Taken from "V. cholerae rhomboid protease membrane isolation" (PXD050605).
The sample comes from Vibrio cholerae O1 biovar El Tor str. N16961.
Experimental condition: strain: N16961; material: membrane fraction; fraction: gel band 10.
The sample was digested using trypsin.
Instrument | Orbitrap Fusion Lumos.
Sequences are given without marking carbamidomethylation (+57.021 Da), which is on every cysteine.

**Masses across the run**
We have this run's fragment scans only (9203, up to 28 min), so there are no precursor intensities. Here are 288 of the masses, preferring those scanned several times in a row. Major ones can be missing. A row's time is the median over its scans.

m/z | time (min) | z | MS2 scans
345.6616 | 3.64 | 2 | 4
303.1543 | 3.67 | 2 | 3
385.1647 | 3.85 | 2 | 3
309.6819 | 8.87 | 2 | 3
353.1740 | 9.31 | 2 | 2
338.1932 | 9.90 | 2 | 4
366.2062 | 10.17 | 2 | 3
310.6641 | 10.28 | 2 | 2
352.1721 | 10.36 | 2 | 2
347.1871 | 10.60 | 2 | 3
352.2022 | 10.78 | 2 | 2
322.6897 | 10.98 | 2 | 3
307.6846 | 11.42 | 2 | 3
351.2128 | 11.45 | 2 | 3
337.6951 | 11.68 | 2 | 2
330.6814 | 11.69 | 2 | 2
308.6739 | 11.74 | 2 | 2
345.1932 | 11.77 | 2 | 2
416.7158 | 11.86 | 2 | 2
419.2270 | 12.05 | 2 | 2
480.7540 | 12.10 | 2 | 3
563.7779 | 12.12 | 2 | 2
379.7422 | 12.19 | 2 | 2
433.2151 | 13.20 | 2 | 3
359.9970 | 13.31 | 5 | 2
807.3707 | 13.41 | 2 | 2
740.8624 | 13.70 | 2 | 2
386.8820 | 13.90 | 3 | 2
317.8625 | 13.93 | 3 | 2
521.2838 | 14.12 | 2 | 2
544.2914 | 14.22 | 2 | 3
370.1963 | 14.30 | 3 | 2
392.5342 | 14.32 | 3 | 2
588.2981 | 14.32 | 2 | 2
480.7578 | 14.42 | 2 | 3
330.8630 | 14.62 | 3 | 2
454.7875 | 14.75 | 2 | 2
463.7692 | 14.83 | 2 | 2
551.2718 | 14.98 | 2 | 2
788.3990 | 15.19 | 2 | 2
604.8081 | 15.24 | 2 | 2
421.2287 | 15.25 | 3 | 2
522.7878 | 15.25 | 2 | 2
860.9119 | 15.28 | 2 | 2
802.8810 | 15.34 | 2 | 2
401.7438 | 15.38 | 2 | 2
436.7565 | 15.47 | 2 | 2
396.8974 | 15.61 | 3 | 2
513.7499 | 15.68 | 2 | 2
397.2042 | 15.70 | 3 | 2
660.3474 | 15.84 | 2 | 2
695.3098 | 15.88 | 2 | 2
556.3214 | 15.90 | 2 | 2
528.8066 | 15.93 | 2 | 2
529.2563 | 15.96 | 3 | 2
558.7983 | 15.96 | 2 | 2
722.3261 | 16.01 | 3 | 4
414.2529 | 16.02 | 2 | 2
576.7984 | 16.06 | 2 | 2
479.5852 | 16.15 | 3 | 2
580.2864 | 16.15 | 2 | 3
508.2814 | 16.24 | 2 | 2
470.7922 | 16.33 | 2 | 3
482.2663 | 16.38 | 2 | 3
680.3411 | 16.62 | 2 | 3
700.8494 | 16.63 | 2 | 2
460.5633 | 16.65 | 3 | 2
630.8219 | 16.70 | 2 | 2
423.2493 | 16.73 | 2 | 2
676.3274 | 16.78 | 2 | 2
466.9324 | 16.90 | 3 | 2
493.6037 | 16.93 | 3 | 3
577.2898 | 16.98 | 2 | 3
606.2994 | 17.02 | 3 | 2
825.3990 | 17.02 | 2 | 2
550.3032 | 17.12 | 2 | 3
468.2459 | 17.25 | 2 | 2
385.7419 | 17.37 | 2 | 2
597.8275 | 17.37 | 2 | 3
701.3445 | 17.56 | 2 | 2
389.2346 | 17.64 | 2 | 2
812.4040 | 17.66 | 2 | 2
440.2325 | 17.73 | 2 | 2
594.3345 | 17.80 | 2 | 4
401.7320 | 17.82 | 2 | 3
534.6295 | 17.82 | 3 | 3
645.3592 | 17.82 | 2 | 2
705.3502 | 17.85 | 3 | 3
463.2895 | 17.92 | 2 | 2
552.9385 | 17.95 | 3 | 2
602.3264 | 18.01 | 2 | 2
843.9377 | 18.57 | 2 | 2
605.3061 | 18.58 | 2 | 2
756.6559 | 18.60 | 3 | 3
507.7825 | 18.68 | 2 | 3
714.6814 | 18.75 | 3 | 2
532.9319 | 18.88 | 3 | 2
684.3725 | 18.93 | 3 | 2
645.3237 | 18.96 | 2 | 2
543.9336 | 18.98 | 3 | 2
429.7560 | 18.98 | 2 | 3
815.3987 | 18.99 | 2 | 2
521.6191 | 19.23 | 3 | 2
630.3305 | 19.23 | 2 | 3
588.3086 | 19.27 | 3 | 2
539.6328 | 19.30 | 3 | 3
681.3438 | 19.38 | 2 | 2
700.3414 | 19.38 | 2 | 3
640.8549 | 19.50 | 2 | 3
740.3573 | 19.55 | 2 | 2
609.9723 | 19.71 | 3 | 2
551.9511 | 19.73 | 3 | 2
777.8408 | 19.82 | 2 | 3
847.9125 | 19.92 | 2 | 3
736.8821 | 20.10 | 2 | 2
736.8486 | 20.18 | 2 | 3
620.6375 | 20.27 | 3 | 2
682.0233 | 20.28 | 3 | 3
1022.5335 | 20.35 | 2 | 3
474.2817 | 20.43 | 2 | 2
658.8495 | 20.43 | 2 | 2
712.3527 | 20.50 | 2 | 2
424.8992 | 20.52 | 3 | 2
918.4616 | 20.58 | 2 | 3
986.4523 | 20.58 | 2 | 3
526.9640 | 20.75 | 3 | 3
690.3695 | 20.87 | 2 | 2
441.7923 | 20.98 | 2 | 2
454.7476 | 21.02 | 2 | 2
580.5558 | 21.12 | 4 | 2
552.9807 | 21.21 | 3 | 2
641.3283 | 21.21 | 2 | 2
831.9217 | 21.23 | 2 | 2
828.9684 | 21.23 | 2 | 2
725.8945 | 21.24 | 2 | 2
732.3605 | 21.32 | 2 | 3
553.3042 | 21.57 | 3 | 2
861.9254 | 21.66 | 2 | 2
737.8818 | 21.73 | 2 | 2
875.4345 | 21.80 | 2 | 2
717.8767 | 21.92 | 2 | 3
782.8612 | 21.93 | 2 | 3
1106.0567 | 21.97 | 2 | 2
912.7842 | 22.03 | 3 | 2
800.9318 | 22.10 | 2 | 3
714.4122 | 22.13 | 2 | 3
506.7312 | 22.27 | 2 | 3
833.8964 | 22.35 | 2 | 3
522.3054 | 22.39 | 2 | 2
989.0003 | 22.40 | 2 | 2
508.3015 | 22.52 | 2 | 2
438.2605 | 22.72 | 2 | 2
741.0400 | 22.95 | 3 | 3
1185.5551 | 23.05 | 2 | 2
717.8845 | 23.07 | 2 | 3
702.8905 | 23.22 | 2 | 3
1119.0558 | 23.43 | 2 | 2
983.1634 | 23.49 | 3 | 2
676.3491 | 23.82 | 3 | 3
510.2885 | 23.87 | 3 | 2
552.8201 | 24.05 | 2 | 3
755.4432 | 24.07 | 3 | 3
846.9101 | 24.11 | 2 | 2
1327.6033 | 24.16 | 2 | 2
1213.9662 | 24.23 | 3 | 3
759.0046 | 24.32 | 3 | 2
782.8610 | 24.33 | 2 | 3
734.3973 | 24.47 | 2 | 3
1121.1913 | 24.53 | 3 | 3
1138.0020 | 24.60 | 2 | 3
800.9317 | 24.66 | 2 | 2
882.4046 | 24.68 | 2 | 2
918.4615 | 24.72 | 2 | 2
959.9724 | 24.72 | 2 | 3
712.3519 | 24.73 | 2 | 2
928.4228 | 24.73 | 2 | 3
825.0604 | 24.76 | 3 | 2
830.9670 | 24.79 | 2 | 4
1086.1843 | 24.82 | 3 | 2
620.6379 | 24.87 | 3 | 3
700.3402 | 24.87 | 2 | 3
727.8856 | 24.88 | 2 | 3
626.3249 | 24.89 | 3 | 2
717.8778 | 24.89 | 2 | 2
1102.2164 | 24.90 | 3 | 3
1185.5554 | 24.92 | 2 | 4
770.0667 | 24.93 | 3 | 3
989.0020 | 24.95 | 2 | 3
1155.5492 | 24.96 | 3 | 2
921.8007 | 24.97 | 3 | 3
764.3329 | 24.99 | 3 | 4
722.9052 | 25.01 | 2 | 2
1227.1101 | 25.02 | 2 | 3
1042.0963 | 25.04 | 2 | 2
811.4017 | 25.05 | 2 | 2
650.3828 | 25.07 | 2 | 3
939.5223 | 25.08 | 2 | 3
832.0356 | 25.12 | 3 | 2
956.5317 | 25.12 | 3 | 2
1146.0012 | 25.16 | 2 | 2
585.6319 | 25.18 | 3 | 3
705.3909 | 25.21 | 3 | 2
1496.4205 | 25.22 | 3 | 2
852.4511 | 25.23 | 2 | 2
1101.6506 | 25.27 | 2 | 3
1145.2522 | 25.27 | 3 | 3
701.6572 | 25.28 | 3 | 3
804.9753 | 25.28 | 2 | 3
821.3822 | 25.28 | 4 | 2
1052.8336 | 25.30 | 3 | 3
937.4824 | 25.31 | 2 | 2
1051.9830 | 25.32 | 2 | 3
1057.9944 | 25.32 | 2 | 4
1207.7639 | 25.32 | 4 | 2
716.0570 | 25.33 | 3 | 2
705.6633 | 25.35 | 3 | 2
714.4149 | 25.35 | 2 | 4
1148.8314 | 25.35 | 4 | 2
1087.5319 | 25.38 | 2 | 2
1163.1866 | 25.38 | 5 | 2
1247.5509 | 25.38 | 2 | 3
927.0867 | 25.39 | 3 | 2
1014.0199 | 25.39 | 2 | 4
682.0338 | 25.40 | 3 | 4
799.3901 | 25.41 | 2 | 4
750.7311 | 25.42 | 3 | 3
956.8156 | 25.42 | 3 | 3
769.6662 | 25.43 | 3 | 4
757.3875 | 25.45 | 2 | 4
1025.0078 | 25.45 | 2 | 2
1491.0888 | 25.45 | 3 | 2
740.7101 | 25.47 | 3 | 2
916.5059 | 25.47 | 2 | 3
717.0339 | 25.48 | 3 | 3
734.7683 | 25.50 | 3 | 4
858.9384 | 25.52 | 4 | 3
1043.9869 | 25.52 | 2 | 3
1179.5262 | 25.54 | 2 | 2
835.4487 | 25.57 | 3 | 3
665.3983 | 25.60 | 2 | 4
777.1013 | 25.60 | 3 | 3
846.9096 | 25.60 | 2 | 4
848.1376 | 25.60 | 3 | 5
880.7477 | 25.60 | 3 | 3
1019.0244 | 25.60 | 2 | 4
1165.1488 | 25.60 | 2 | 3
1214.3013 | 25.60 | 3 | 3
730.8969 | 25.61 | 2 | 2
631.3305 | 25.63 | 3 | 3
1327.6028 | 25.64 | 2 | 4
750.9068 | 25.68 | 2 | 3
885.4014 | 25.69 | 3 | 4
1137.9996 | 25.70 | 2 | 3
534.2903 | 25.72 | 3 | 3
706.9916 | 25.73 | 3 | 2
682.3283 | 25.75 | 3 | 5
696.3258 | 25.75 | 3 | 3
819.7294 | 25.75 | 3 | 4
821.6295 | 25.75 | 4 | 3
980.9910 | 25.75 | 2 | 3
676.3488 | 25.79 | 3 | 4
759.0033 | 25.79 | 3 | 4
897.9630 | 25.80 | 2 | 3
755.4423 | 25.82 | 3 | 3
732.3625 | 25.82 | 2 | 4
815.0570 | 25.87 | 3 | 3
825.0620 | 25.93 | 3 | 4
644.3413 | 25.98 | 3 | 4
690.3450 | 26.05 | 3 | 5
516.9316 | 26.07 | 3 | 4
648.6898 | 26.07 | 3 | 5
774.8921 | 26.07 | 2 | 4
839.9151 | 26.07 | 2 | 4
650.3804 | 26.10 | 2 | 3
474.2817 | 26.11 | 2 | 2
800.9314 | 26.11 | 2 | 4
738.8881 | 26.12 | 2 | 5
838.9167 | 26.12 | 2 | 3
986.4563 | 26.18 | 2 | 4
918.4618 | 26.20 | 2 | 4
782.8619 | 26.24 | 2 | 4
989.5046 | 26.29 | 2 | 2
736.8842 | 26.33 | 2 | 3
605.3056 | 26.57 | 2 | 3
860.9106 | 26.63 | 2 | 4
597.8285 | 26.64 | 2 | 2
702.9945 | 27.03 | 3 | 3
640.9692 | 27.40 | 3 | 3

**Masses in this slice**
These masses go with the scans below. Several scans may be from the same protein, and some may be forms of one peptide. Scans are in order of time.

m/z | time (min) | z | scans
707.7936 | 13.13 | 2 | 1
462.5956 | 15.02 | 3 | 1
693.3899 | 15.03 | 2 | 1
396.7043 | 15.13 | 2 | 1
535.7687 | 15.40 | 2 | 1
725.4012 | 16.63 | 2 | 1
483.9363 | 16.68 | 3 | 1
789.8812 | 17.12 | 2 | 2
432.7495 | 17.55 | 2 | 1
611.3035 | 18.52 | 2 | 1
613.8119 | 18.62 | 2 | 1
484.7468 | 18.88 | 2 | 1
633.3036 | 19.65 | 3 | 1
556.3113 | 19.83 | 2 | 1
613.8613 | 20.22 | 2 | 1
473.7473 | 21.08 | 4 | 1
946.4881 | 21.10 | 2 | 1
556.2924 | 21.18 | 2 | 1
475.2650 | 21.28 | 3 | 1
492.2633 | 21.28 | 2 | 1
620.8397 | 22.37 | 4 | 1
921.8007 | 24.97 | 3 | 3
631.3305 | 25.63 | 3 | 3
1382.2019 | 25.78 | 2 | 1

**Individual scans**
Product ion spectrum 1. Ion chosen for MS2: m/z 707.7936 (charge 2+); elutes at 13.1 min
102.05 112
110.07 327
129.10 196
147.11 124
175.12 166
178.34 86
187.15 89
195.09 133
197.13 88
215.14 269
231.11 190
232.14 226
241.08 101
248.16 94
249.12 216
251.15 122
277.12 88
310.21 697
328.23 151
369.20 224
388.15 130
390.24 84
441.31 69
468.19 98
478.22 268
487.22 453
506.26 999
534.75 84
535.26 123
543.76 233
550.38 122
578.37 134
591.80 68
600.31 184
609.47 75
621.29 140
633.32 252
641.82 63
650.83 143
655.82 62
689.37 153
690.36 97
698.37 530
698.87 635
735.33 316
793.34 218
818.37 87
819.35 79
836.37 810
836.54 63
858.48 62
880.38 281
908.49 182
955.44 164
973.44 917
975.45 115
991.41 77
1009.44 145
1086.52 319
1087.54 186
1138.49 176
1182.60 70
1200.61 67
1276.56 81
Ranking:
1. EFEESCGGEAATK, very likely
Protein: Chaperone protein DnaJ (dnaJ, O34242)
What each peak is: {"a1": 102.05, "y1-H2O": 129.10, "y1": 147.11, "y2": 248.16, "a2": 249.12, "b2": 277.12, "b3-H2O": 388.15, "y4": 390.24, "y7": 633.32, "y8": 793.34, "y9": 880.38, "y10-H2O": 991.41, "y10": 1009.44, "y11": 1138.49}
Likely interfering peptide: LTILHTNDHHGR (2+), giving y1 175.12, b2 215.14, y2 232.14, b3 328.23, y3 369.20, b4 441.31, y4 506.26, y5 621.29, y6 735.33, y7 836.37, b8 908.49, y8 973.44, y9 1086.52

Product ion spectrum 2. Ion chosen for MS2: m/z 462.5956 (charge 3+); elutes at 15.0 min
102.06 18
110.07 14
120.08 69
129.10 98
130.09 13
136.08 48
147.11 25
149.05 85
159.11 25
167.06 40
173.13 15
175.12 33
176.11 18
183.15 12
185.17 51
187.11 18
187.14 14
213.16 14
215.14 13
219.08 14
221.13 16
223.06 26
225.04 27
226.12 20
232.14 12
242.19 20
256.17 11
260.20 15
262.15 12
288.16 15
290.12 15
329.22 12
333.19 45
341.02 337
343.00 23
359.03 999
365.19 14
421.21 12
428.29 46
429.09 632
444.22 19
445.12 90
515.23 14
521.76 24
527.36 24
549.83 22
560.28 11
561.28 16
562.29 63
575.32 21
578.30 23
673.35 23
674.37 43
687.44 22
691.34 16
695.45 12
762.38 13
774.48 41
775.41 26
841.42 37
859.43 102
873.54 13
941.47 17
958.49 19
Ranking:
1. VSLKVPAETQTGR, very likely
Protein: Chaperone protein DnaJ (dnaJ, O34242)
What each peak is: {"immonium E": 102.06, "a2": 159.11, "y1": 175.12, "b2": 187.11, "y2": 232.14, "y3": 333.19, "y8-H2O(2+)": 421.21, "b4": 428.29, "y4-NH3": 444.22, "b5": 527.36, "y5": 562.29, "y6": 691.34, "b7": 695.45, "y7": 762.38, "y8-H2O": 841.42, "y8": 859.43, "y9-NH3": 941.47, "y9": 958.49}

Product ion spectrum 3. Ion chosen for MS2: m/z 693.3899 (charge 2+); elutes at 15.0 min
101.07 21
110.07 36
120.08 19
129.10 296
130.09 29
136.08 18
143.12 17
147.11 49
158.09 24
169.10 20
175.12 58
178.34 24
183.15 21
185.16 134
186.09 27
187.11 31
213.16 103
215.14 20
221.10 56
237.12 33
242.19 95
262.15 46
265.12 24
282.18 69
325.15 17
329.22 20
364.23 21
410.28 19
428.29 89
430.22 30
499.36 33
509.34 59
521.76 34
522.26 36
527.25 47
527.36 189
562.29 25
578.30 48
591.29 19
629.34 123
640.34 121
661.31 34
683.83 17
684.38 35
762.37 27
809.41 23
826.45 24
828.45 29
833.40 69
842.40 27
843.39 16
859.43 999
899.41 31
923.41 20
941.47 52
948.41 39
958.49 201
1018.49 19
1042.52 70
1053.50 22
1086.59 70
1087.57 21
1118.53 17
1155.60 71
Same neutral mass as scan 2, at another charge and at about the same time. Recurring here: scan 2's b2, b4, b5, y1, y5, y7, y8 and y9.
Ranking:
1. VSLKVPAETQTGR, near certain
Protein: Chaperone protein DnaJ (dnaJ, O34242)
What each peak is: {"immonium Q": 101.07, "y1-NH3": 158.09, "b2-H2O": 169.10, "y1": 175.12, "b2": 187.11, "LK internal": 242.19, "b3-H2O": 282.18, "SLK internal": 329.22, "b4-H2O": 410.28, "b4": 428.29, "y8(2+)": 430.22, "a5": 499.36, "b5-H2O": 509.34, "b5": 527.36, "y5": 562.29, "precursor-H2O(2+)": 684.38, "y7": 762.37, "y8-NH3": 842.40, "y8": 859.43, "y9-NH3": 941.47, "y9": 958.49, "y10": 1086.59}

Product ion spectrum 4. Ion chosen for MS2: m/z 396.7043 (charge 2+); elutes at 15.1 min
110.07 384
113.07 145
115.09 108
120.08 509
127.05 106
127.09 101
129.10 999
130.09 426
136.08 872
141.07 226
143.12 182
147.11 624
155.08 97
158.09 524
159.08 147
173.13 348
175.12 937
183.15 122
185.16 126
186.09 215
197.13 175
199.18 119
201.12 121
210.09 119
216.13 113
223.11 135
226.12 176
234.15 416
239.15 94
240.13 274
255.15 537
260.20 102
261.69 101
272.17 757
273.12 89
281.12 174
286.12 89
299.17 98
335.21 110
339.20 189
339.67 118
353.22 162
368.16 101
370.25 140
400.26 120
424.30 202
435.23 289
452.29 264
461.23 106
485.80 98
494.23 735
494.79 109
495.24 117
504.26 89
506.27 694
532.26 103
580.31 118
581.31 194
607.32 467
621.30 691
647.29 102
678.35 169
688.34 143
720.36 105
Ranking:
1. NAIGFDR, very likely
Protein: 16 kDa heat shock protein A (VC_0018, Q9KVX0)
What each peak is: {"immonium F": 120.08, "a2": 158.09, "y1": 175.12, "b2": 186.09, "y2-NH3": 273.12, "b3": 299.17, "y4": 494.23, "y5": 607.32, "y6": 678.35}

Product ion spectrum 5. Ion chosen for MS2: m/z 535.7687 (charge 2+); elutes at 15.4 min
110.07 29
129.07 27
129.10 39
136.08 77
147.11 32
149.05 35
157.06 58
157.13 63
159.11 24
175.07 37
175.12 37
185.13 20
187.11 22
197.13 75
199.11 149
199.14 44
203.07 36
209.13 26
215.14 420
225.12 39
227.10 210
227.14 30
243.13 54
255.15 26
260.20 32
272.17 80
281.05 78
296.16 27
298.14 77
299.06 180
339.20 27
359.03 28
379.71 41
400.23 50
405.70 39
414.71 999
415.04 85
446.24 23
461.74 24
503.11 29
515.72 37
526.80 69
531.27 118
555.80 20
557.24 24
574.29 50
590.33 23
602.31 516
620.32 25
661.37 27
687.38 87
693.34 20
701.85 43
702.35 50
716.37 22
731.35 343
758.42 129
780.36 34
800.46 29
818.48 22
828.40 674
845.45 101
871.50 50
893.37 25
Ranking:
1. EIPEAMQPR, near certain
Protein: 16 kDa heat shock protein A (VC_0018, Q9KVX0)
What each peak is: {"y1": 175.12, "PE-CO internal": 199.11, "a2": 215.14, "b2-H2O": 225.12, "PE internal": 227.10, "b2": 243.13, "y2-NH3": 255.15, "y2": 272.17, "PEA internal": 298.14, "y3": 400.23, "y7-H2O(2+)": 405.70, "y7(2+)": 414.71, "y4": 531.27, "PEAMQ internal": 557.24, "y5": 602.31, "y6": 731.35, "y7": 828.40}

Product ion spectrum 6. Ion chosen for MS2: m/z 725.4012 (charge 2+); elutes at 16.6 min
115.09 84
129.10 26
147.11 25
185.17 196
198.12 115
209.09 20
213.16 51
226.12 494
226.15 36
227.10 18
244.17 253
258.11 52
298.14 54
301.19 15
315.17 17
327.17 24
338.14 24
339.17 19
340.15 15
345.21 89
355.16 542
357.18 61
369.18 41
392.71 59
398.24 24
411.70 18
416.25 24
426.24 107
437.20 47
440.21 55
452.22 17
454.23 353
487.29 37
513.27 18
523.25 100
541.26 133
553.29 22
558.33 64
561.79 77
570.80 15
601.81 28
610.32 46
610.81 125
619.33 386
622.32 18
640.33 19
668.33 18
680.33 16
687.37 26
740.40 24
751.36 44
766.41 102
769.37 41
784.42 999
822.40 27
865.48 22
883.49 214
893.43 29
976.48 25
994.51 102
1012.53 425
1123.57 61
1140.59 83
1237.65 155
Ranking:
1. VIPQEVPEAAATPK, near certain
Protein: Probable oxaloacetate decarboxylase gamma chain 1 (oadG1, Q9KUH2)
What each peak is: {"y1-H2O": 129.10, "y1": 147.11, "a2": 185.17, "PQ-CO internal": 198.12, "PE-H2O internal": 209.09, "b2": 213.16, "PQ internal": 226.12, "y2-H2O": 226.15, "PE internal": 227.10, "y2": 244.17, "QE internal": 258.11, "PEA internal": 298.14, "AAAT internal": 315.17, "QEV-H2O internal": 339.17, "y3": 345.21, "PQE internal": 355.16, "QEV internal": 357.18, "PEAA internal": 369.18, "y8(2+)": 392.71, "y4-H2O": 398.24, "y4": 416.25, "PEAAA internal": 440.21, "PQEV internal": 454.23, "y5": 487.29, "PEAAAT internal": 541.26, "y6": 558.33, "y11-H2O(2+)": 561.79, "y11(2+)": 570.80, "y12-H2O(2+)": 610.32, "y12-NH3(2+)": 610.81, "y12(2+)": 619.33, "PQEVPE internal": 680.33, "y7": 687.37, "y8-H2O": 766.41, "y8": 784.42, "y9-H2O": 865.48, "y9": 883.49, "y10": 1012.53, "y11-NH3": 1123.57, "y11": 1140.59, "y12": 1237.65}

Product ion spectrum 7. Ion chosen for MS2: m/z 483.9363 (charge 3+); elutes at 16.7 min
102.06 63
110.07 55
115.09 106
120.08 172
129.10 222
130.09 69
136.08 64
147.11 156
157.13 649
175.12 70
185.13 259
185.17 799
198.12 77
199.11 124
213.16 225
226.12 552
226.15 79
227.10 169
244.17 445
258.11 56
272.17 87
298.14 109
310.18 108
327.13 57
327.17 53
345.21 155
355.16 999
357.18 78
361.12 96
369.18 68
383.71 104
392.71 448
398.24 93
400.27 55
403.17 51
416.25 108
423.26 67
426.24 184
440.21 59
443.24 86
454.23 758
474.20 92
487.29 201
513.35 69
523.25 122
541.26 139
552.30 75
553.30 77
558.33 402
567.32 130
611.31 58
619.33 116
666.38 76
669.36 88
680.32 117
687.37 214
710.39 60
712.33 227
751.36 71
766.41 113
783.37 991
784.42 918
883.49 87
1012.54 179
The same neutral mass as scan 6, in a different charge state and at about the same time. Recurring here: that scan's y5, y6, y7, y8, y8(2+), y9, y10 and y12(2+).
Ranking:
1. VIPQEVPEAAATPK, near certain
Protein: Probable oxaloacetate decarboxylase gamma chain 1 (oadG1, Q9KUH2)
What each peak is: {"immonium E": 102.06, "y1-H2O": 129.10, "y1-NH3": 130.09, "y1": 147.11, "a2": 185.17, "b2": 213.16, "y2-H2O": 226.15, "y2": 244.17, "PEA internal": 298.14, "y3": 345.21, "PQE internal": 355.16, "QEV internal": 357.18, "PEAA internal": 369.18, "y8-H2O(2+)": 383.71, "y8(2+)": 392.71, "y4-H2O": 398.24, "y4": 416.25, "PEAAA internal": 440.21, "PQEV internal": 454.23, "y5": 487.29, "PEAAAT internal": 541.26, "y6": 558.33, "b5": 567.32, "y12(2+)": 619.33, "b6": 666.38, "y7-H2O": 669.36, "y7": 687.37, "y8-H2O": 766.41, "y8": 784.42, "y9": 883.49, "y10": 1012.54}

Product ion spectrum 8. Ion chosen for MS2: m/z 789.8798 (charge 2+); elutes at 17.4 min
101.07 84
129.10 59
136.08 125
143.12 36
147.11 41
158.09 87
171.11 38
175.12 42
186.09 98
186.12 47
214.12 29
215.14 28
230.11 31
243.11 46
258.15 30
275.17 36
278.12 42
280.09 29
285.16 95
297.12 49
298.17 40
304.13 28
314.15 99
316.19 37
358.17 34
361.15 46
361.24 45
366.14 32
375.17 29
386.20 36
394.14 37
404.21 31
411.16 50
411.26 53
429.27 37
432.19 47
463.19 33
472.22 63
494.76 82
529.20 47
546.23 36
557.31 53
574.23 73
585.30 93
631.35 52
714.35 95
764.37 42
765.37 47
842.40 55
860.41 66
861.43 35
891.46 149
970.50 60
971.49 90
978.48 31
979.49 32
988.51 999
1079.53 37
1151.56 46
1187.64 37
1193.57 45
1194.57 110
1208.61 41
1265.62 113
Ranking:
1. NAQGGYPPYNIEQK, near certain
Protein: 16 kDa heat shock protein A (VC_0018, Q9KVX0)
What each peak is: {"immonium Q": 101.07, "y1-H2O": 129.10, "immonium Y": 136.08, "y1": 147.11, "a2": 158.09, "b2": 186.09, "QGG internal": 243.11, "y2-NH3": 258.15, "y2": 275.17, "YN internal": 278.12, "b3-NH3": 297.12, "b3": 314.15, "YPP internal": 358.17, "PYN internal": 375.17, "y3-H2O": 386.20, "y3": 404.21, "b5-NH3": 411.16, "PPYN internal": 472.22, "y8(2+)": 494.76, "b6-NH3": 574.23, "PPYNI internal": 585.30, "y5": 631.35, "PPYNIE internal": 714.35, "y7": 891.46, "y8-H2O": 970.50, "y8-NH3": 971.49, "y8": 988.51, "y11": 1265.62}

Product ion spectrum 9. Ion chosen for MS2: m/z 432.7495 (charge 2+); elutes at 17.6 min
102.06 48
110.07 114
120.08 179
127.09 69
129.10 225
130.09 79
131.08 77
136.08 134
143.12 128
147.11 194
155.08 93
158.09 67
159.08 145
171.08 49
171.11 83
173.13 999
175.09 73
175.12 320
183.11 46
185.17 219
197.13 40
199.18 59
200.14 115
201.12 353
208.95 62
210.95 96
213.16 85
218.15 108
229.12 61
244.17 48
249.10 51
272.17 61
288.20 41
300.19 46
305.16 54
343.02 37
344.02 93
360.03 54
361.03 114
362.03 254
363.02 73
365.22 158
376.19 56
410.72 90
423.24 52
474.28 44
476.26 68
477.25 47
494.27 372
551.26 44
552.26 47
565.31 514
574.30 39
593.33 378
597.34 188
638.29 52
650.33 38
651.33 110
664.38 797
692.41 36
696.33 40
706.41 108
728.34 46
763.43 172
Ranking:
1. SIVAATFR, near certain
Protein: CbbY family protein (VC_A0798, Q9KLE8)
What each peak is: {"immonium F": 120.08, "VA-CO internal": 143.12, "y1-NH3": 158.09, "VA internal": 171.11, "a2": 173.13, "y1": 175.12, "b2-H2O": 183.11, "IV-CO internal": 185.17, "b2": 201.12, "IV internal": 213.16, "b3": 300.19, "y2-NH3": 305.16, "y3": 423.24, "y4-NH3": 477.25, "y4": 494.27, "y5": 565.31, "y6": 664.38}

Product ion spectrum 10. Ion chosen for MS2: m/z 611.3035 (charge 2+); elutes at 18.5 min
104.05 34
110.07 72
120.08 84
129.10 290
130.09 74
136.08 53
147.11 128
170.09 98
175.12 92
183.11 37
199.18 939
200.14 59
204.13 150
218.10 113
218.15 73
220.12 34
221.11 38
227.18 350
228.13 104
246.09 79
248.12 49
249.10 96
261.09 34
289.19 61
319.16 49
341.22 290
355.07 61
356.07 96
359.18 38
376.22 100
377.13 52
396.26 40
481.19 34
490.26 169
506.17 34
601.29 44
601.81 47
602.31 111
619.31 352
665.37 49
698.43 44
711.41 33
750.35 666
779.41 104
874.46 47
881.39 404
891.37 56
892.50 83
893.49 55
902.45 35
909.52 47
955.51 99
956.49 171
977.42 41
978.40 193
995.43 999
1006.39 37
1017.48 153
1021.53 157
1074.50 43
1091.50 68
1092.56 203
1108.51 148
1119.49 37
Ranking:
1. LLNMMENSAAK, near certain
Protein: 16 kDa heat shock protein A (VC_0018, Q9KVX0)
What each peak is: {"immonium M": 104.05, "y1-H2O": 129.10, "y1-NH3": 130.09, "y1": 147.11, "a2": 199.18, "y2-H2O": 200.14, "NM-CO internal": 218.10, "y2": 218.15, "b2": 227.18, "LN internal": 228.13, "NM internal": 246.09, "ME internal": 261.09, "y3": 289.19, "b3": 341.22, "LNM internal": 359.18, "y4": 376.22, "NMM internal": 377.13, "y5": 490.26, "NMME internal": 506.17, "y6-H2O": 601.29, "y6": 619.31, "y7": 750.35, "y8": 881.39, "y9-H2O": 977.42, "y9-NH3": 978.40, "y9": 995.43, "y10-NH3": 1091.50, "y10": 1108.51}
Likely interfering peptide: WERPFSVDGK (2+), giving y2 204.13, y3 319.16, b7 902.45, b8 1017.48, b9 1074.50

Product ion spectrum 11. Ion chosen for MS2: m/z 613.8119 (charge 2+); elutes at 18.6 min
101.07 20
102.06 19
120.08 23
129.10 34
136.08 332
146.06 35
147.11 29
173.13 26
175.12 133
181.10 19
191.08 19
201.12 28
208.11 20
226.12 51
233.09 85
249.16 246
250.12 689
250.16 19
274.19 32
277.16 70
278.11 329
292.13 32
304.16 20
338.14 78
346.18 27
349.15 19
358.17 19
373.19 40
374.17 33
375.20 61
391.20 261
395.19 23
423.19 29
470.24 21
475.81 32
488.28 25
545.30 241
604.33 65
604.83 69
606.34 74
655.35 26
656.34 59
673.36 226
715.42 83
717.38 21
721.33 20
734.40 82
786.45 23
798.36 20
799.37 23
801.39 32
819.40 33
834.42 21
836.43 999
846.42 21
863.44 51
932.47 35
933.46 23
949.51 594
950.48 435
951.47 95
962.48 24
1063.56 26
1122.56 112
Ranking:
1. NYIYQGIAER, near certain
Protein: 16 kDa heat shock protein A (VC_0018, Q9KVX0)
What each peak is: {"immonium Q": 101.07, "immonium E": 102.06, "immonium Y": 136.08, "y1": 175.12, "YI-CO internal": 249.16, "a2": 250.12, "YI internal": 277.16, "b2": 278.11, "YQ internal": 292.13, "y2": 304.16, "YQG internal": 349.15, "y3-NH3": 358.17, "b3-H2O": 373.19, "b3-NH3": 374.17, "y3": 375.20, "b3": 391.20, "y4": 488.28, "y5": 545.30, "y6-H2O": 655.35, "y6-NH3": 656.34, "y6": 673.36, "b6-H2O": 721.33, "y7-NH3": 819.40, "b7-H2O": 834.42, "y7": 836.43, "y8": 949.51}

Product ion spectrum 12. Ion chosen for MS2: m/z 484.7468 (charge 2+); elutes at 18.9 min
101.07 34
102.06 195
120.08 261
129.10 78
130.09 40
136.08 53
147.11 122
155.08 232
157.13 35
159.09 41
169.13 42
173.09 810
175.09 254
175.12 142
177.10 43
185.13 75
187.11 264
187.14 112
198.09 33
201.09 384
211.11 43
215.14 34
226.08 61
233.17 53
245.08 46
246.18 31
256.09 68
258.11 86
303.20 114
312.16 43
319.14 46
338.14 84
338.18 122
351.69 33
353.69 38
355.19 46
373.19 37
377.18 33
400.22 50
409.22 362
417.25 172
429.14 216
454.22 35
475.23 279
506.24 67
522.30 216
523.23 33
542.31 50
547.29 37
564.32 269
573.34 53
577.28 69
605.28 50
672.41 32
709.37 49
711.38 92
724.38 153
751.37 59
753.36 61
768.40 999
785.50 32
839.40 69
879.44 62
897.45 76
Ranking:
1. AEGFFNGVK, near certain
Protein: Chaperone protein DnaJ (dnaJ, O34242)
What each peak is: {"immonium E": 102.06, "immonium F": 120.08, "y1-H2O": 129.10, "y1-NH3": 130.09, "y1": 147.11, "a2": 173.09, "b2": 201.09, "y2": 246.18, "b3": 258.11, "y3": 303.20, "FNG internal": 319.14, "y4-NH3": 400.22, "y4": 417.25, "y5-NH3": 547.29, "y5": 564.32, "y6": 711.38, "y7": 768.40, "y8-H2O": 879.44, "y8": 897.45}

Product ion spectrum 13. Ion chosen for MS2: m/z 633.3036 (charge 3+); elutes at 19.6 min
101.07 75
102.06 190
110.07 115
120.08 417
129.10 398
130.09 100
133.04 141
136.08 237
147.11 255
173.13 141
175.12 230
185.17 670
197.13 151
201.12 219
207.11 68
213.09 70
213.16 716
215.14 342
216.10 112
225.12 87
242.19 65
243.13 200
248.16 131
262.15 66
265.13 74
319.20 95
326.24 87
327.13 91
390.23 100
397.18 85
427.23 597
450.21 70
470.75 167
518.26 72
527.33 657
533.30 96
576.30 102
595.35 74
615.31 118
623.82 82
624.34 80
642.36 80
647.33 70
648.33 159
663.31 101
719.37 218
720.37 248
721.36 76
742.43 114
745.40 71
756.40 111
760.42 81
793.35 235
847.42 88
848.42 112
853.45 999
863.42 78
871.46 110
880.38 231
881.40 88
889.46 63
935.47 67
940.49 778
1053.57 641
Compared with scan 1, the neutral mass is about 483.32 Da heavier. Shared peaks include that scan's y1, y2, y4, y8 and y9.
Ranking:
1. ELLKEFEESCGGEAATK, very likely
Protein: Chaperone protein DnaJ (dnaJ, O34242)
What each peak is: {"a1": 102.06, "immonium F": 120.08, "y1-H2O": 129.10, "y1-NH3": 130.09, "immonium C(cam)": 133.04, "y1": 147.11, "a2": 215.14, "b2-H2O": 225.12, "b2": 243.13, "y2": 248.16, "y3": 319.20, "y4": 390.23, "y8(2+)": 397.18, "y6": 576.30, "b5-H2O": 595.35, "y7-H2O": 615.31, "b6": 760.42, "y8": 793.35, "b7-H2O": 871.46, "y9": 880.38, "b7": 889.46}
Likely interfering peptide: LVISPNDPAALR (2+), giving y1 175.12, b2 213.16, b3 326.24, y5 527.33, y6 642.36, y7 756.40, y8 853.45, y9 940.49, y10 1053.57

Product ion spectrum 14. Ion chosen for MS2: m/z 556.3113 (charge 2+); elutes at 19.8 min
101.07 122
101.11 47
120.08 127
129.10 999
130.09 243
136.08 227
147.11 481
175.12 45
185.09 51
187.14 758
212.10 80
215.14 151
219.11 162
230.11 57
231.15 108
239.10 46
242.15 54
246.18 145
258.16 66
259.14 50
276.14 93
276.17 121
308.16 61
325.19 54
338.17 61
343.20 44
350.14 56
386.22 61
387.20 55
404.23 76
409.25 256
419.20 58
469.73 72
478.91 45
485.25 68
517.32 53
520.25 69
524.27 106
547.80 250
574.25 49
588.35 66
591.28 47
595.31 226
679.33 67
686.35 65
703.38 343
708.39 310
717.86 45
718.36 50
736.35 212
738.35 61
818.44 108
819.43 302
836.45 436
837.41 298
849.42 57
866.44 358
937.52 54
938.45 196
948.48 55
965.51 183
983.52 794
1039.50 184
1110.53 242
Ranking:
1. KFQLADYVK, near certain
Protein: 16 kDa heat shock protein A (VC_0018, Q9KVX0)
What each peak is: {"immonium Q": 101.07, "a1": 101.11, "immonium F": 120.08, "y1-H2O": 129.10, "y1-NH3": 130.09, "immonium Y": 136.08, "y1": 147.11, "QL internal": 242.15, "y2": 246.18, "b2-H2O": 258.16, "b2-NH3": 259.14, "FQ internal": 276.14, "b2": 276.17, "ADY internal": 350.14, "b3-H2O": 386.22, "b3-NH3": 387.20, "b3": 404.23, "y3": 409.25, "b4": 517.32, "y4": 524.27, "precursor-NH3(2+)": 547.80, "b5": 588.35, "y5": 595.31, "b6-NH3": 686.35, "b6": 703.38, "y6": 708.39, "y7-H2O": 818.44, "y7-NH3": 819.43, "y7": 836.45, "b7-NH3": 849.42, "b7": 866.44, "a8": 937.52, "b8-NH3": 948.48, "b8": 965.51, "y8": 983.52}
Likely interfering peptide: TLQTIATTTGGHYFR (3+), giving y1 175.12, b2 215.14, b3 343.20, y3 485.25, y5 679.33, y6 736.35, y8 938.45, y9 1039.50, y10 1110.53

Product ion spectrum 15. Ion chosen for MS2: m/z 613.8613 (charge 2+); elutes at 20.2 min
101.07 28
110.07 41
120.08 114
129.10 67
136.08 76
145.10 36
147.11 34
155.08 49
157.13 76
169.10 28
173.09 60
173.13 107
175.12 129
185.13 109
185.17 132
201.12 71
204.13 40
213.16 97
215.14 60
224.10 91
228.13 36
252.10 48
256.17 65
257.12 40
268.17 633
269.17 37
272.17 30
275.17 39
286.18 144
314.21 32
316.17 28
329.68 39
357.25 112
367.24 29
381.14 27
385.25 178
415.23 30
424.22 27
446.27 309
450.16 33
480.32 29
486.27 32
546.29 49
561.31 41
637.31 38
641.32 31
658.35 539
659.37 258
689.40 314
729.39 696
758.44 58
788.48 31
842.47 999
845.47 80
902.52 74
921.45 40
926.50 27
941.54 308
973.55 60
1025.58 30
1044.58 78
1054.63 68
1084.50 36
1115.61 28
Ranking:
1. ATLVIAPDTGIR, near certain
Protein: Lipopolysaccharide biosynthesis protein, putative (VC_0235, Q9KVB1)
What each peak is: {"a2": 145.10, "b2-H2O": 155.08, "AP internal": 169.10, "b2": 173.09, "y1": 175.12, "LV-CO internal": 185.17, "LV internal": 213.16, "TL internal": 215.14, "b3-H2O": 268.17, "b3": 286.18, "TLV internal": 314.21, "y6(2+)": 329.68, "a4": 357.25, "b4-H2O": 367.24, "b4": 385.25, "y4": 446.27, "b5-H2O": 480.32, "y6-NH3": 641.32, "y6": 658.35, "y7": 729.39, "y8": 842.47, "y9": 941.54, "y10": 1054.63}
Likely interfering peptide: IAAANVPAFVAGK (2+), giving y1 147.11, b2 185.13, y2 204.13, b3 256.17, y3 275.17, y7 689.40, y9 902.52, y10 973.55, b11 1025.58, y11 1044.58

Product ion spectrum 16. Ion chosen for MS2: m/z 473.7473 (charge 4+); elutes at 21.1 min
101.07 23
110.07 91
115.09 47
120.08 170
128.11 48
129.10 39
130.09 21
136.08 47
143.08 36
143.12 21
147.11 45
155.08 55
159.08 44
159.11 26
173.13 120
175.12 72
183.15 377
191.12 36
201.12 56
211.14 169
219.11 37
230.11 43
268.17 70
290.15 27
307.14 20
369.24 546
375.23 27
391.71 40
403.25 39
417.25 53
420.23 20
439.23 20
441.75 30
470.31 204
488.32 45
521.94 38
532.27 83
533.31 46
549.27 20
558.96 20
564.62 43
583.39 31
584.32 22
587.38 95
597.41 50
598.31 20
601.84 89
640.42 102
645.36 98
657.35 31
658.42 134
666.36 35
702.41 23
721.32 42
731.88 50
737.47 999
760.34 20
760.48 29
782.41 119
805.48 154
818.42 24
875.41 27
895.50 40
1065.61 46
Ranking:
1. VTGATMEHGLLHIDLER, near certain
Protein: 16 kDa heat shock protein A (VC_0018, Q9KVX0)
What each peak is: {"immonium H": 110.07, "a2": 173.13, "y1": 175.12, "b2": 201.12, "TGA internal": 230.11, "y6(2+)": 391.71, "y3": 417.25, "y13(3+)": 521.94, "y4": 532.27, "y9(2+)": 533.31, "y15(3+)": 564.62, "y16(3+)": 598.31, "y10(2+)": 601.84, "y5": 645.36, "y11-H2O(2+)": 657.35, "y11(2+)": 666.36, "y12(2+)": 731.88, "y7": 895.50, "y9": 1065.61}
Likely interfering peptide: AAFAVLVEK (2+), giving b2 143.08, y1 147.11, b3 290.15, y3 375.23, y5 587.38, y6 658.42, y7 805.48

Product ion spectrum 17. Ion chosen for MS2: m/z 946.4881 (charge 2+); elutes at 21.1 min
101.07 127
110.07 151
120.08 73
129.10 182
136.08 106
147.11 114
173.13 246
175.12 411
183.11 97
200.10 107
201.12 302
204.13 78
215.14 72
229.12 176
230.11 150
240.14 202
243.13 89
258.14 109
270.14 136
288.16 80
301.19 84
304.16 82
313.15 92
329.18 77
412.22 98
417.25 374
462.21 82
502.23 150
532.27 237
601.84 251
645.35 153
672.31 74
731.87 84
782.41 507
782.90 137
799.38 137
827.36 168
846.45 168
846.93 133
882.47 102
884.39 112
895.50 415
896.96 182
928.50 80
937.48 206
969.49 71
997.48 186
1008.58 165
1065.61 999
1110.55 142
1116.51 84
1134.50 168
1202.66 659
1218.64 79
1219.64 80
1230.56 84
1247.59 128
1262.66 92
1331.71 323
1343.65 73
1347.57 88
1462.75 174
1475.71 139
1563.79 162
Same neutral mass as scan 16, in a different charge state and at about the same time. The peaks in common include scan 16's y1, y3, y4, y5, y7, y9, y10(2+) and y12(2+).
Ranking:
1. VTGATMEHGLLHIDLER, near certain
Protein: 16 kDa heat shock protein A (VC_0018, Q9KVX0)
What each peak is: {"immonium H": 110.07, "a2": 173.13, "y1": 175.12, "b2-H2O": 183.11, "b2": 201.12, "LE-CO internal": 215.14, "ID internal": 229.12, "TGA internal": 230.11, "b3-H2O": 240.14, "LE internal": 243.13, "b3": 258.14, "a4": 301.19, "y2": 304.16, "b4": 329.18, "b5-H2O": 412.22, "y3": 417.25, "y4": 532.27, "y10(2+)": 601.84, "y5": 645.35, "b7-H2O": 672.31, "y12(2+)": 731.87, "y6": 782.41, "a8": 799.38, "b8": 827.36, "y15(2+)": 846.45, "b9": 884.39, "y7": 895.50, "y16(2+)": 896.96, "precursor-H2O(2+)": 937.48, "a10": 969.49, "b10": 997.48, "y8": 1008.58, "y9": 1065.61, "b11": 1110.55, "y10": 1202.66, "y11": 1331.71, "y12": 1462.75, "b14": 1475.71, "y13": 1563.79}

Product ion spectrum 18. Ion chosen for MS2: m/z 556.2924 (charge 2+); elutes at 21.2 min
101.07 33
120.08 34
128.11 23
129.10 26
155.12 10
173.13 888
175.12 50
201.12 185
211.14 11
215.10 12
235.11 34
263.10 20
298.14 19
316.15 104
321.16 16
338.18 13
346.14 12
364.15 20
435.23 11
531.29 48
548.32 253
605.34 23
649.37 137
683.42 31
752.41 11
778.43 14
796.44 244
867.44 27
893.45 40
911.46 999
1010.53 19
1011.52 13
Ranking:
1. TVDFTPLYR, near certain
Protein: 16 kDa heat shock protein A (VC_0018, Q9KVX0)
What each peak is: {"immonium F": 120.08, "a2": 173.13, "y1": 175.12, "b2": 201.12, "PL internal": 211.14, "VD internal": 215.10, "DF-CO internal": 235.11, "DF internal": 263.10, "b3-H2O": 298.14, "b3": 316.15, "y2-NH3": 321.16, "y2": 338.18, "DFT-H2O internal": 346.14, "DFT internal": 364.15, "y4-NH3": 531.29, "y4": 548.32, "y5": 649.37, "y6-H2O": 778.43, "y6": 796.44, "y7-H2O": 893.45, "y7": 911.46, "y8": 1010.53}

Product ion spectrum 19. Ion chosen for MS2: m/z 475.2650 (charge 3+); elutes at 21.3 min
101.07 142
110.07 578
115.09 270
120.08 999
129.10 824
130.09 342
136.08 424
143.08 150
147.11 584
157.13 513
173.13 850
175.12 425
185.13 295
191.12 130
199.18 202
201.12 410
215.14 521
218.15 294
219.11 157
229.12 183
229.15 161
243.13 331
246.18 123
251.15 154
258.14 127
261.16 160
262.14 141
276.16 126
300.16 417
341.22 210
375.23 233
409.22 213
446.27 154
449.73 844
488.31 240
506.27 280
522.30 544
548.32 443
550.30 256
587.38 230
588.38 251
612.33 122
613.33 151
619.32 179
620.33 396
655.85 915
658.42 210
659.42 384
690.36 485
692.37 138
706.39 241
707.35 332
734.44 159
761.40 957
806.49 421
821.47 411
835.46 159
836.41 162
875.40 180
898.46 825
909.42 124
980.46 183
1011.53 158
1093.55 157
Ranking:
1. IADILHAACQLAK, very likely
Protein: CbbY family protein (VC_A0798, Q9KLE8)
What each peak is: {"immonium Q": 101.07, "immonium H": 110.07, "AA-CO internal": 115.09, "y1-H2O": 129.10, "y1-NH3": 130.09, "AA internal": 143.08, "y1": 147.11, "a2": 157.13, "b2": 185.13, "y2-NH3": 201.12, "y2": 218.15, "DI internal": 229.12, "LH internal": 251.15, "b3": 300.16, "y8(2+)": 449.73, "y9(2+)": 506.27, "y11(2+)": 620.33, "y12(2+)": 655.85, "y6": 690.36, "y7": 761.40, "y8": 898.46, "y9": 1011.53, "b10": 1093.55}

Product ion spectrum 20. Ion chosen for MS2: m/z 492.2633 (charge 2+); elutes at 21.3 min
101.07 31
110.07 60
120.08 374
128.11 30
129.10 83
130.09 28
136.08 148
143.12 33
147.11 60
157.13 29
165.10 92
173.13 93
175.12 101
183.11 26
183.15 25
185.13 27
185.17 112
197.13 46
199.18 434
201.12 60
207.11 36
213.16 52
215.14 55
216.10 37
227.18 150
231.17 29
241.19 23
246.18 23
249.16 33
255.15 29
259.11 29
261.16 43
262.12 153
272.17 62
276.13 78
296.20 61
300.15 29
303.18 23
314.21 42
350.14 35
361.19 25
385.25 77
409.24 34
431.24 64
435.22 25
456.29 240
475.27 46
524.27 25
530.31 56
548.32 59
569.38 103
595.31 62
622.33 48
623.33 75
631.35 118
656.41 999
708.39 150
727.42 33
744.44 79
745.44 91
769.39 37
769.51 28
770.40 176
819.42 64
Against scan 14, this peptide measures about 128.10 Da lighter. Shared peaks include scan 14's y1, y2, y3, y4, y5 and y6. Moved by the same mass: that scan's b3 to 276.13 (b2 here).
Ranking:
1. FQLADYVK, near certain
Protein: 16 kDa heat shock protein A (VC_0018, Q9KVX0)
What each peak is: {"immonium Q": 101.07, "immonium F": 120.08, "y1-H2O": 129.10, "y1-NH3": 130.09, "immonium Y": 136.08, "y1": 147.11, "y2": 246.18, "b2-NH3": 259.11, "b2": 276.13, "y3": 409.24, "y4": 524.27, "y5": 595.31, "y6": 708.39, "y7-NH3": 819.42}

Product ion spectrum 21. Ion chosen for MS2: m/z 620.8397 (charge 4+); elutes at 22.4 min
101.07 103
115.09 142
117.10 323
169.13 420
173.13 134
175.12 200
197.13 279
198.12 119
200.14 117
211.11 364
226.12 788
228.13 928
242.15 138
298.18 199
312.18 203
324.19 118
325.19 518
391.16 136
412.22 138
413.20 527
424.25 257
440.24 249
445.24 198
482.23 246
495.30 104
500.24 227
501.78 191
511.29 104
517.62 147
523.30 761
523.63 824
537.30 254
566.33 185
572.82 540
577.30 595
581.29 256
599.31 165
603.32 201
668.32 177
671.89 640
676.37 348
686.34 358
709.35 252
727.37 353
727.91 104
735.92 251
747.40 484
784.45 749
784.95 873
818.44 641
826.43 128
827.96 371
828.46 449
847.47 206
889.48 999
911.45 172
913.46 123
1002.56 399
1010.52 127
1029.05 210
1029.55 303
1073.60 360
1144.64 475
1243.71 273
Ranking:
1. VQPVTDSVSPQVVAAIAAAVHQHR, near certain
Protein: Probable oxaloacetate decarboxylase gamma chain 1 (oadG1, Q9KUH2)
What each peak is: {"immonium Q": 101.07, "PV-CO internal": 169.13, "y1": 175.12, "PV internal": 197.13, "QP-CO internal": 198.12, "a2": 200.14, "b2-NH3": 211.11, "QP internal": 226.12, "b2": 228.13, "VAA internal": 242.15, "PVT internal": 298.18, "y2": 312.18, "b3": 325.19, "VSPQ internal": 412.22, "PVTD internal": 413.20, "b4": 424.25, "y3": 440.24, "y8(2+)": 445.24, "PQVVA internal": 495.30, "PVTDS internal": 500.24, "y9(2+)": 501.78, "y15(3+)": 523.30, "y15(3+)+i": 523.63, "y10(2+)": 537.30, "PQVVAA internal": 566.33, "y11(2+)": 572.82, "y4": 577.30, "PVTDSV internal": 599.31, "y13(2+)": 671.89, "y5": 676.37, "b7-H2O": 709.35, "b7": 727.37, "y14(2+)": 735.92, "y6": 747.40, "y15(2+)": 784.45, "y15(2+)+i": 784.95, "y7": 818.44, "b8": 826.43, "y16(2+)": 827.96, "y16(2+)+i": 828.46, "y8": 889.48, "b9": 913.46, "y9": 1002.56, "b10": 1010.52, "y20(2+)": 1029.05, "y20(2+)+i": 1029.55, "y10": 1073.60, "y11": 1144.64, "y12": 1243.71}

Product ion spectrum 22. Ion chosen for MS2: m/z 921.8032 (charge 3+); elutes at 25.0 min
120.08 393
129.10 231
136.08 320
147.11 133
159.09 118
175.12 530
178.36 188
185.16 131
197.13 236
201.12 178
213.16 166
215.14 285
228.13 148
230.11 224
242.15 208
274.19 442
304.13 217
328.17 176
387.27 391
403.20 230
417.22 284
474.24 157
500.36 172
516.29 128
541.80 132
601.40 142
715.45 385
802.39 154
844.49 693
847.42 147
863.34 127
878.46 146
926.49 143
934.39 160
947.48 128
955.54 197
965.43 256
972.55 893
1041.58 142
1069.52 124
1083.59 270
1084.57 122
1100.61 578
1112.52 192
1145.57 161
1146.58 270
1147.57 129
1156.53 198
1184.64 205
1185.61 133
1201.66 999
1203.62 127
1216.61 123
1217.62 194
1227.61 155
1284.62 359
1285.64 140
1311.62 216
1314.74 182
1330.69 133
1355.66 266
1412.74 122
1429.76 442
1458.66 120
Ranking:
1. ITMAVAGFGDEEIDITQQENTLIVR, near certain
Protein: 16 kDa heat shock protein A (VC_0018, Q9KVX0)
What each peak is: {"immonium F": 120.08, "y1": 175.12, "IV-CO internal": 185.16, "b2-H2O": 197.13, "IV internal": 213.16, "b2": 215.14, "VAG internal": 228.13, "TQ internal": 230.11, "AVA internal": 242.15, "y2": 274.19, "TMA internal": 304.13, "b3-H2O": 328.17, "y3": 387.27, "TMAV internal": 403.20, "b4": 417.22, "y4": 500.36, "b5": 516.29, "y9-H2O(2+)": 541.80, "y5": 601.40, "y6": 715.45, "y7": 844.49, "y8": 972.55, "y9-NH3": 1083.59, "y9": 1100.61, "y10-NH3": 1184.64, "y10": 1201.66, "y11": 1314.74, "y12-NH3": 1412.74, "y12": 1429.76}

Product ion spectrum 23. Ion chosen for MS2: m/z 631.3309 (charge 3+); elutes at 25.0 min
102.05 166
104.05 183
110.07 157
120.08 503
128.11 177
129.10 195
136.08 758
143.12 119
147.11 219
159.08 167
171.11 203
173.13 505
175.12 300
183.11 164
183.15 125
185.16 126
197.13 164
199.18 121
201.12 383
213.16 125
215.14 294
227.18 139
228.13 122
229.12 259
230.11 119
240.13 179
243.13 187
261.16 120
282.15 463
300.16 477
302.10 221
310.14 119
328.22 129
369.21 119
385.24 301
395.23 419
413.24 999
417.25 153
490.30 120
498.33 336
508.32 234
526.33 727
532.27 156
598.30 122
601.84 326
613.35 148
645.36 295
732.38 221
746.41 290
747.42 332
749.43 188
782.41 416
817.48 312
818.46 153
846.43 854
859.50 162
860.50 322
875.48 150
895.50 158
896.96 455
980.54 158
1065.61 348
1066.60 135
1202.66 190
The same neutral mass as scan 17, at another charge, but 4 min later. Shared peaks include that scan's y3, y4, y7, y9, y10, y10(2+), y15(2+) and y16(2+).
Ranking:
1. VTGATMEHGLLHIDLER, near certain
Protein: 16 kDa heat shock protein A (VC_0018, Q9KVX0)
What each peak is: {"immonium E": 102.05, "immonium M": 104.05, "immonium H": 110.07, "a2": 173.13, "y1": 175.12, "b2-H2O": 183.11, "b2": 201.12, "TGA internal": 230.11, "b3-H2O": 240.13, "y3": 417.25, "y4": 532.27, "y16(3+)": 598.30, "y10(2+)": 601.84, "y5": 645.36, "y15(2+)": 846.43, "y7": 895.50, "y16(2+)": 896.96, "y9": 1065.61, "y10": 1202.66}

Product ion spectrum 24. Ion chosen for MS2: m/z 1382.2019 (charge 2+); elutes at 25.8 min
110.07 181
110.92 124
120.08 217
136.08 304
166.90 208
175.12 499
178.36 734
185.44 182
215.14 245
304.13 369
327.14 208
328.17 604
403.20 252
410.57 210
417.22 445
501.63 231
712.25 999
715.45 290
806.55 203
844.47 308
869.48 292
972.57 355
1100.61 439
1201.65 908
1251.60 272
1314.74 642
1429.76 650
Same neutral mass as scan 22, in a different charge state. Shared peaks include scan 22's b4, y1, y6, y7, y9, y10, y11 and y12.
Ranking:
1. ITMAVAGFGDEEIDITQQENTLIVR, very likely
Protein: 16 kDa heat shock protein A (VC_0018, Q9KVX0)
What each peak is: {"immonium F": 120.08, "y1": 175.12, "b2": 215.14, "TMA internal": 304.13, "b3-H2O": 328.17, "TMAV internal": 403.20, "b4": 417.22, "y6": 715.45, "y7": 844.47, "y9": 1100.61, "y10": 1201.65, "y11": 1314.74, "y12": 1429.76}

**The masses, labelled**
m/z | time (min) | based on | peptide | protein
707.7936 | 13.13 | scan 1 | EFEESCGGEAATK | dnaJ
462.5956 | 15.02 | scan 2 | VSLKVPAETQTGR | dnaJ
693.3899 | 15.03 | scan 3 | VSLKVPAETQTGR | dnaJ
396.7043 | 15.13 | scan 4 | NAIGFDR | 16 kDa heat shock protein A (Q9KVX0)
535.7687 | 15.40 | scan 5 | EIPEAMQPR | 16 kDa heat shock protein A (Q9KVX0)
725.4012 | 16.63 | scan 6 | VIPQEVPEAAATPK | oadG1
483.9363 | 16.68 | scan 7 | VIPQEVPEAAATPK | oadG1
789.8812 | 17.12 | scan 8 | NAQGGYPPYNIEQK | 16 kDa heat shock protein A (Q9KVX0)
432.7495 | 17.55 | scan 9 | SIVAATFR | CbbY family protein (Q9KLE8)
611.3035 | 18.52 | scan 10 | LLNMMENSAAK | 16 kDa heat shock protein A (Q9KVX0)
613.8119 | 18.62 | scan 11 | NYIYQGIAER | 16 kDa heat shock protein A (Q9KVX0)
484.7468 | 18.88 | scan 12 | AEGFFNGVK | dnaJ
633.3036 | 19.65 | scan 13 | ELLKEFEESCGGEAATK | dnaJ
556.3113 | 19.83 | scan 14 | KFQLADYVK | 16 kDa heat shock protein A (Q9KVX0)
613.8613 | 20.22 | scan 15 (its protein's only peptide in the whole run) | ATLVIAPDTGIR | Lipopolysaccharide biosynthesis protein, putative (Q9KVB1) (rests on one peptide)
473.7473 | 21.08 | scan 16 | VTGATMEHGLLHIDLER | 16 kDa heat shock protein A (Q9KVX0)
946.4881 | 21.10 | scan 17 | VTGATMEHGLLHIDLER | 16 kDa heat shock protein A (Q9KVX0)
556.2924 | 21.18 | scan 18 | TVDFTPLYR | 16 kDa heat shock protein A (Q9KVX0)
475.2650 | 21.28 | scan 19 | IADILHAACQLAK | CbbY family protein (Q9KLE8)
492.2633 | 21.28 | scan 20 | FQLADYVK | 16 kDa heat shock protein A (Q9KVX0)
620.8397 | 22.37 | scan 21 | VQPVTDSVSPQVVAAIAAAVHQHR | oadG1
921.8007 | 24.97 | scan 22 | ITMAVAGFGDEEIDITQQENTLIVR | 16 kDa heat shock protein A (Q9KVX0)
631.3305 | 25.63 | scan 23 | VTGATMEHGLLHIDLER | 16 kDa heat shock protein A (Q9KVX0)
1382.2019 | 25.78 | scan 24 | ITMAVAGFGDEEIDITQQENTLIVR | 16 kDa heat shock protein A (Q9KVX0)

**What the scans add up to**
- Scans 1, 2, 3, 12 and 13: 4 peptides of Chaperone protein DnaJ (dnaJ, O34242). These scans cover residues 294-306, 344-360 and 365-373 of its 381 residues.
- Scans 4, 5, 8, 10, 11, 14, 16, 17, 18, 20, 22, 23 and 24: 10 peptides of 16 kDa heat shock protein A (VC_0018, Q9KVX0). These scans cover residues 3-43, 50-74, 84-93 and 98-132 of its 145 residues.
- Scans 6, 7 and 21: 2 peptides of Probable oxaloacetate decarboxylase gamma chain 1 (oadG1, Q9KUH2). These scans cover residues 39-52 and 57-80 of its 86 residues.
- Scans 9 and 19: 2 peptides of CbbY family protein (VC_A0798, Q9KLE8). These scans cover residues 53-65 and 79-86 of its 226 residues.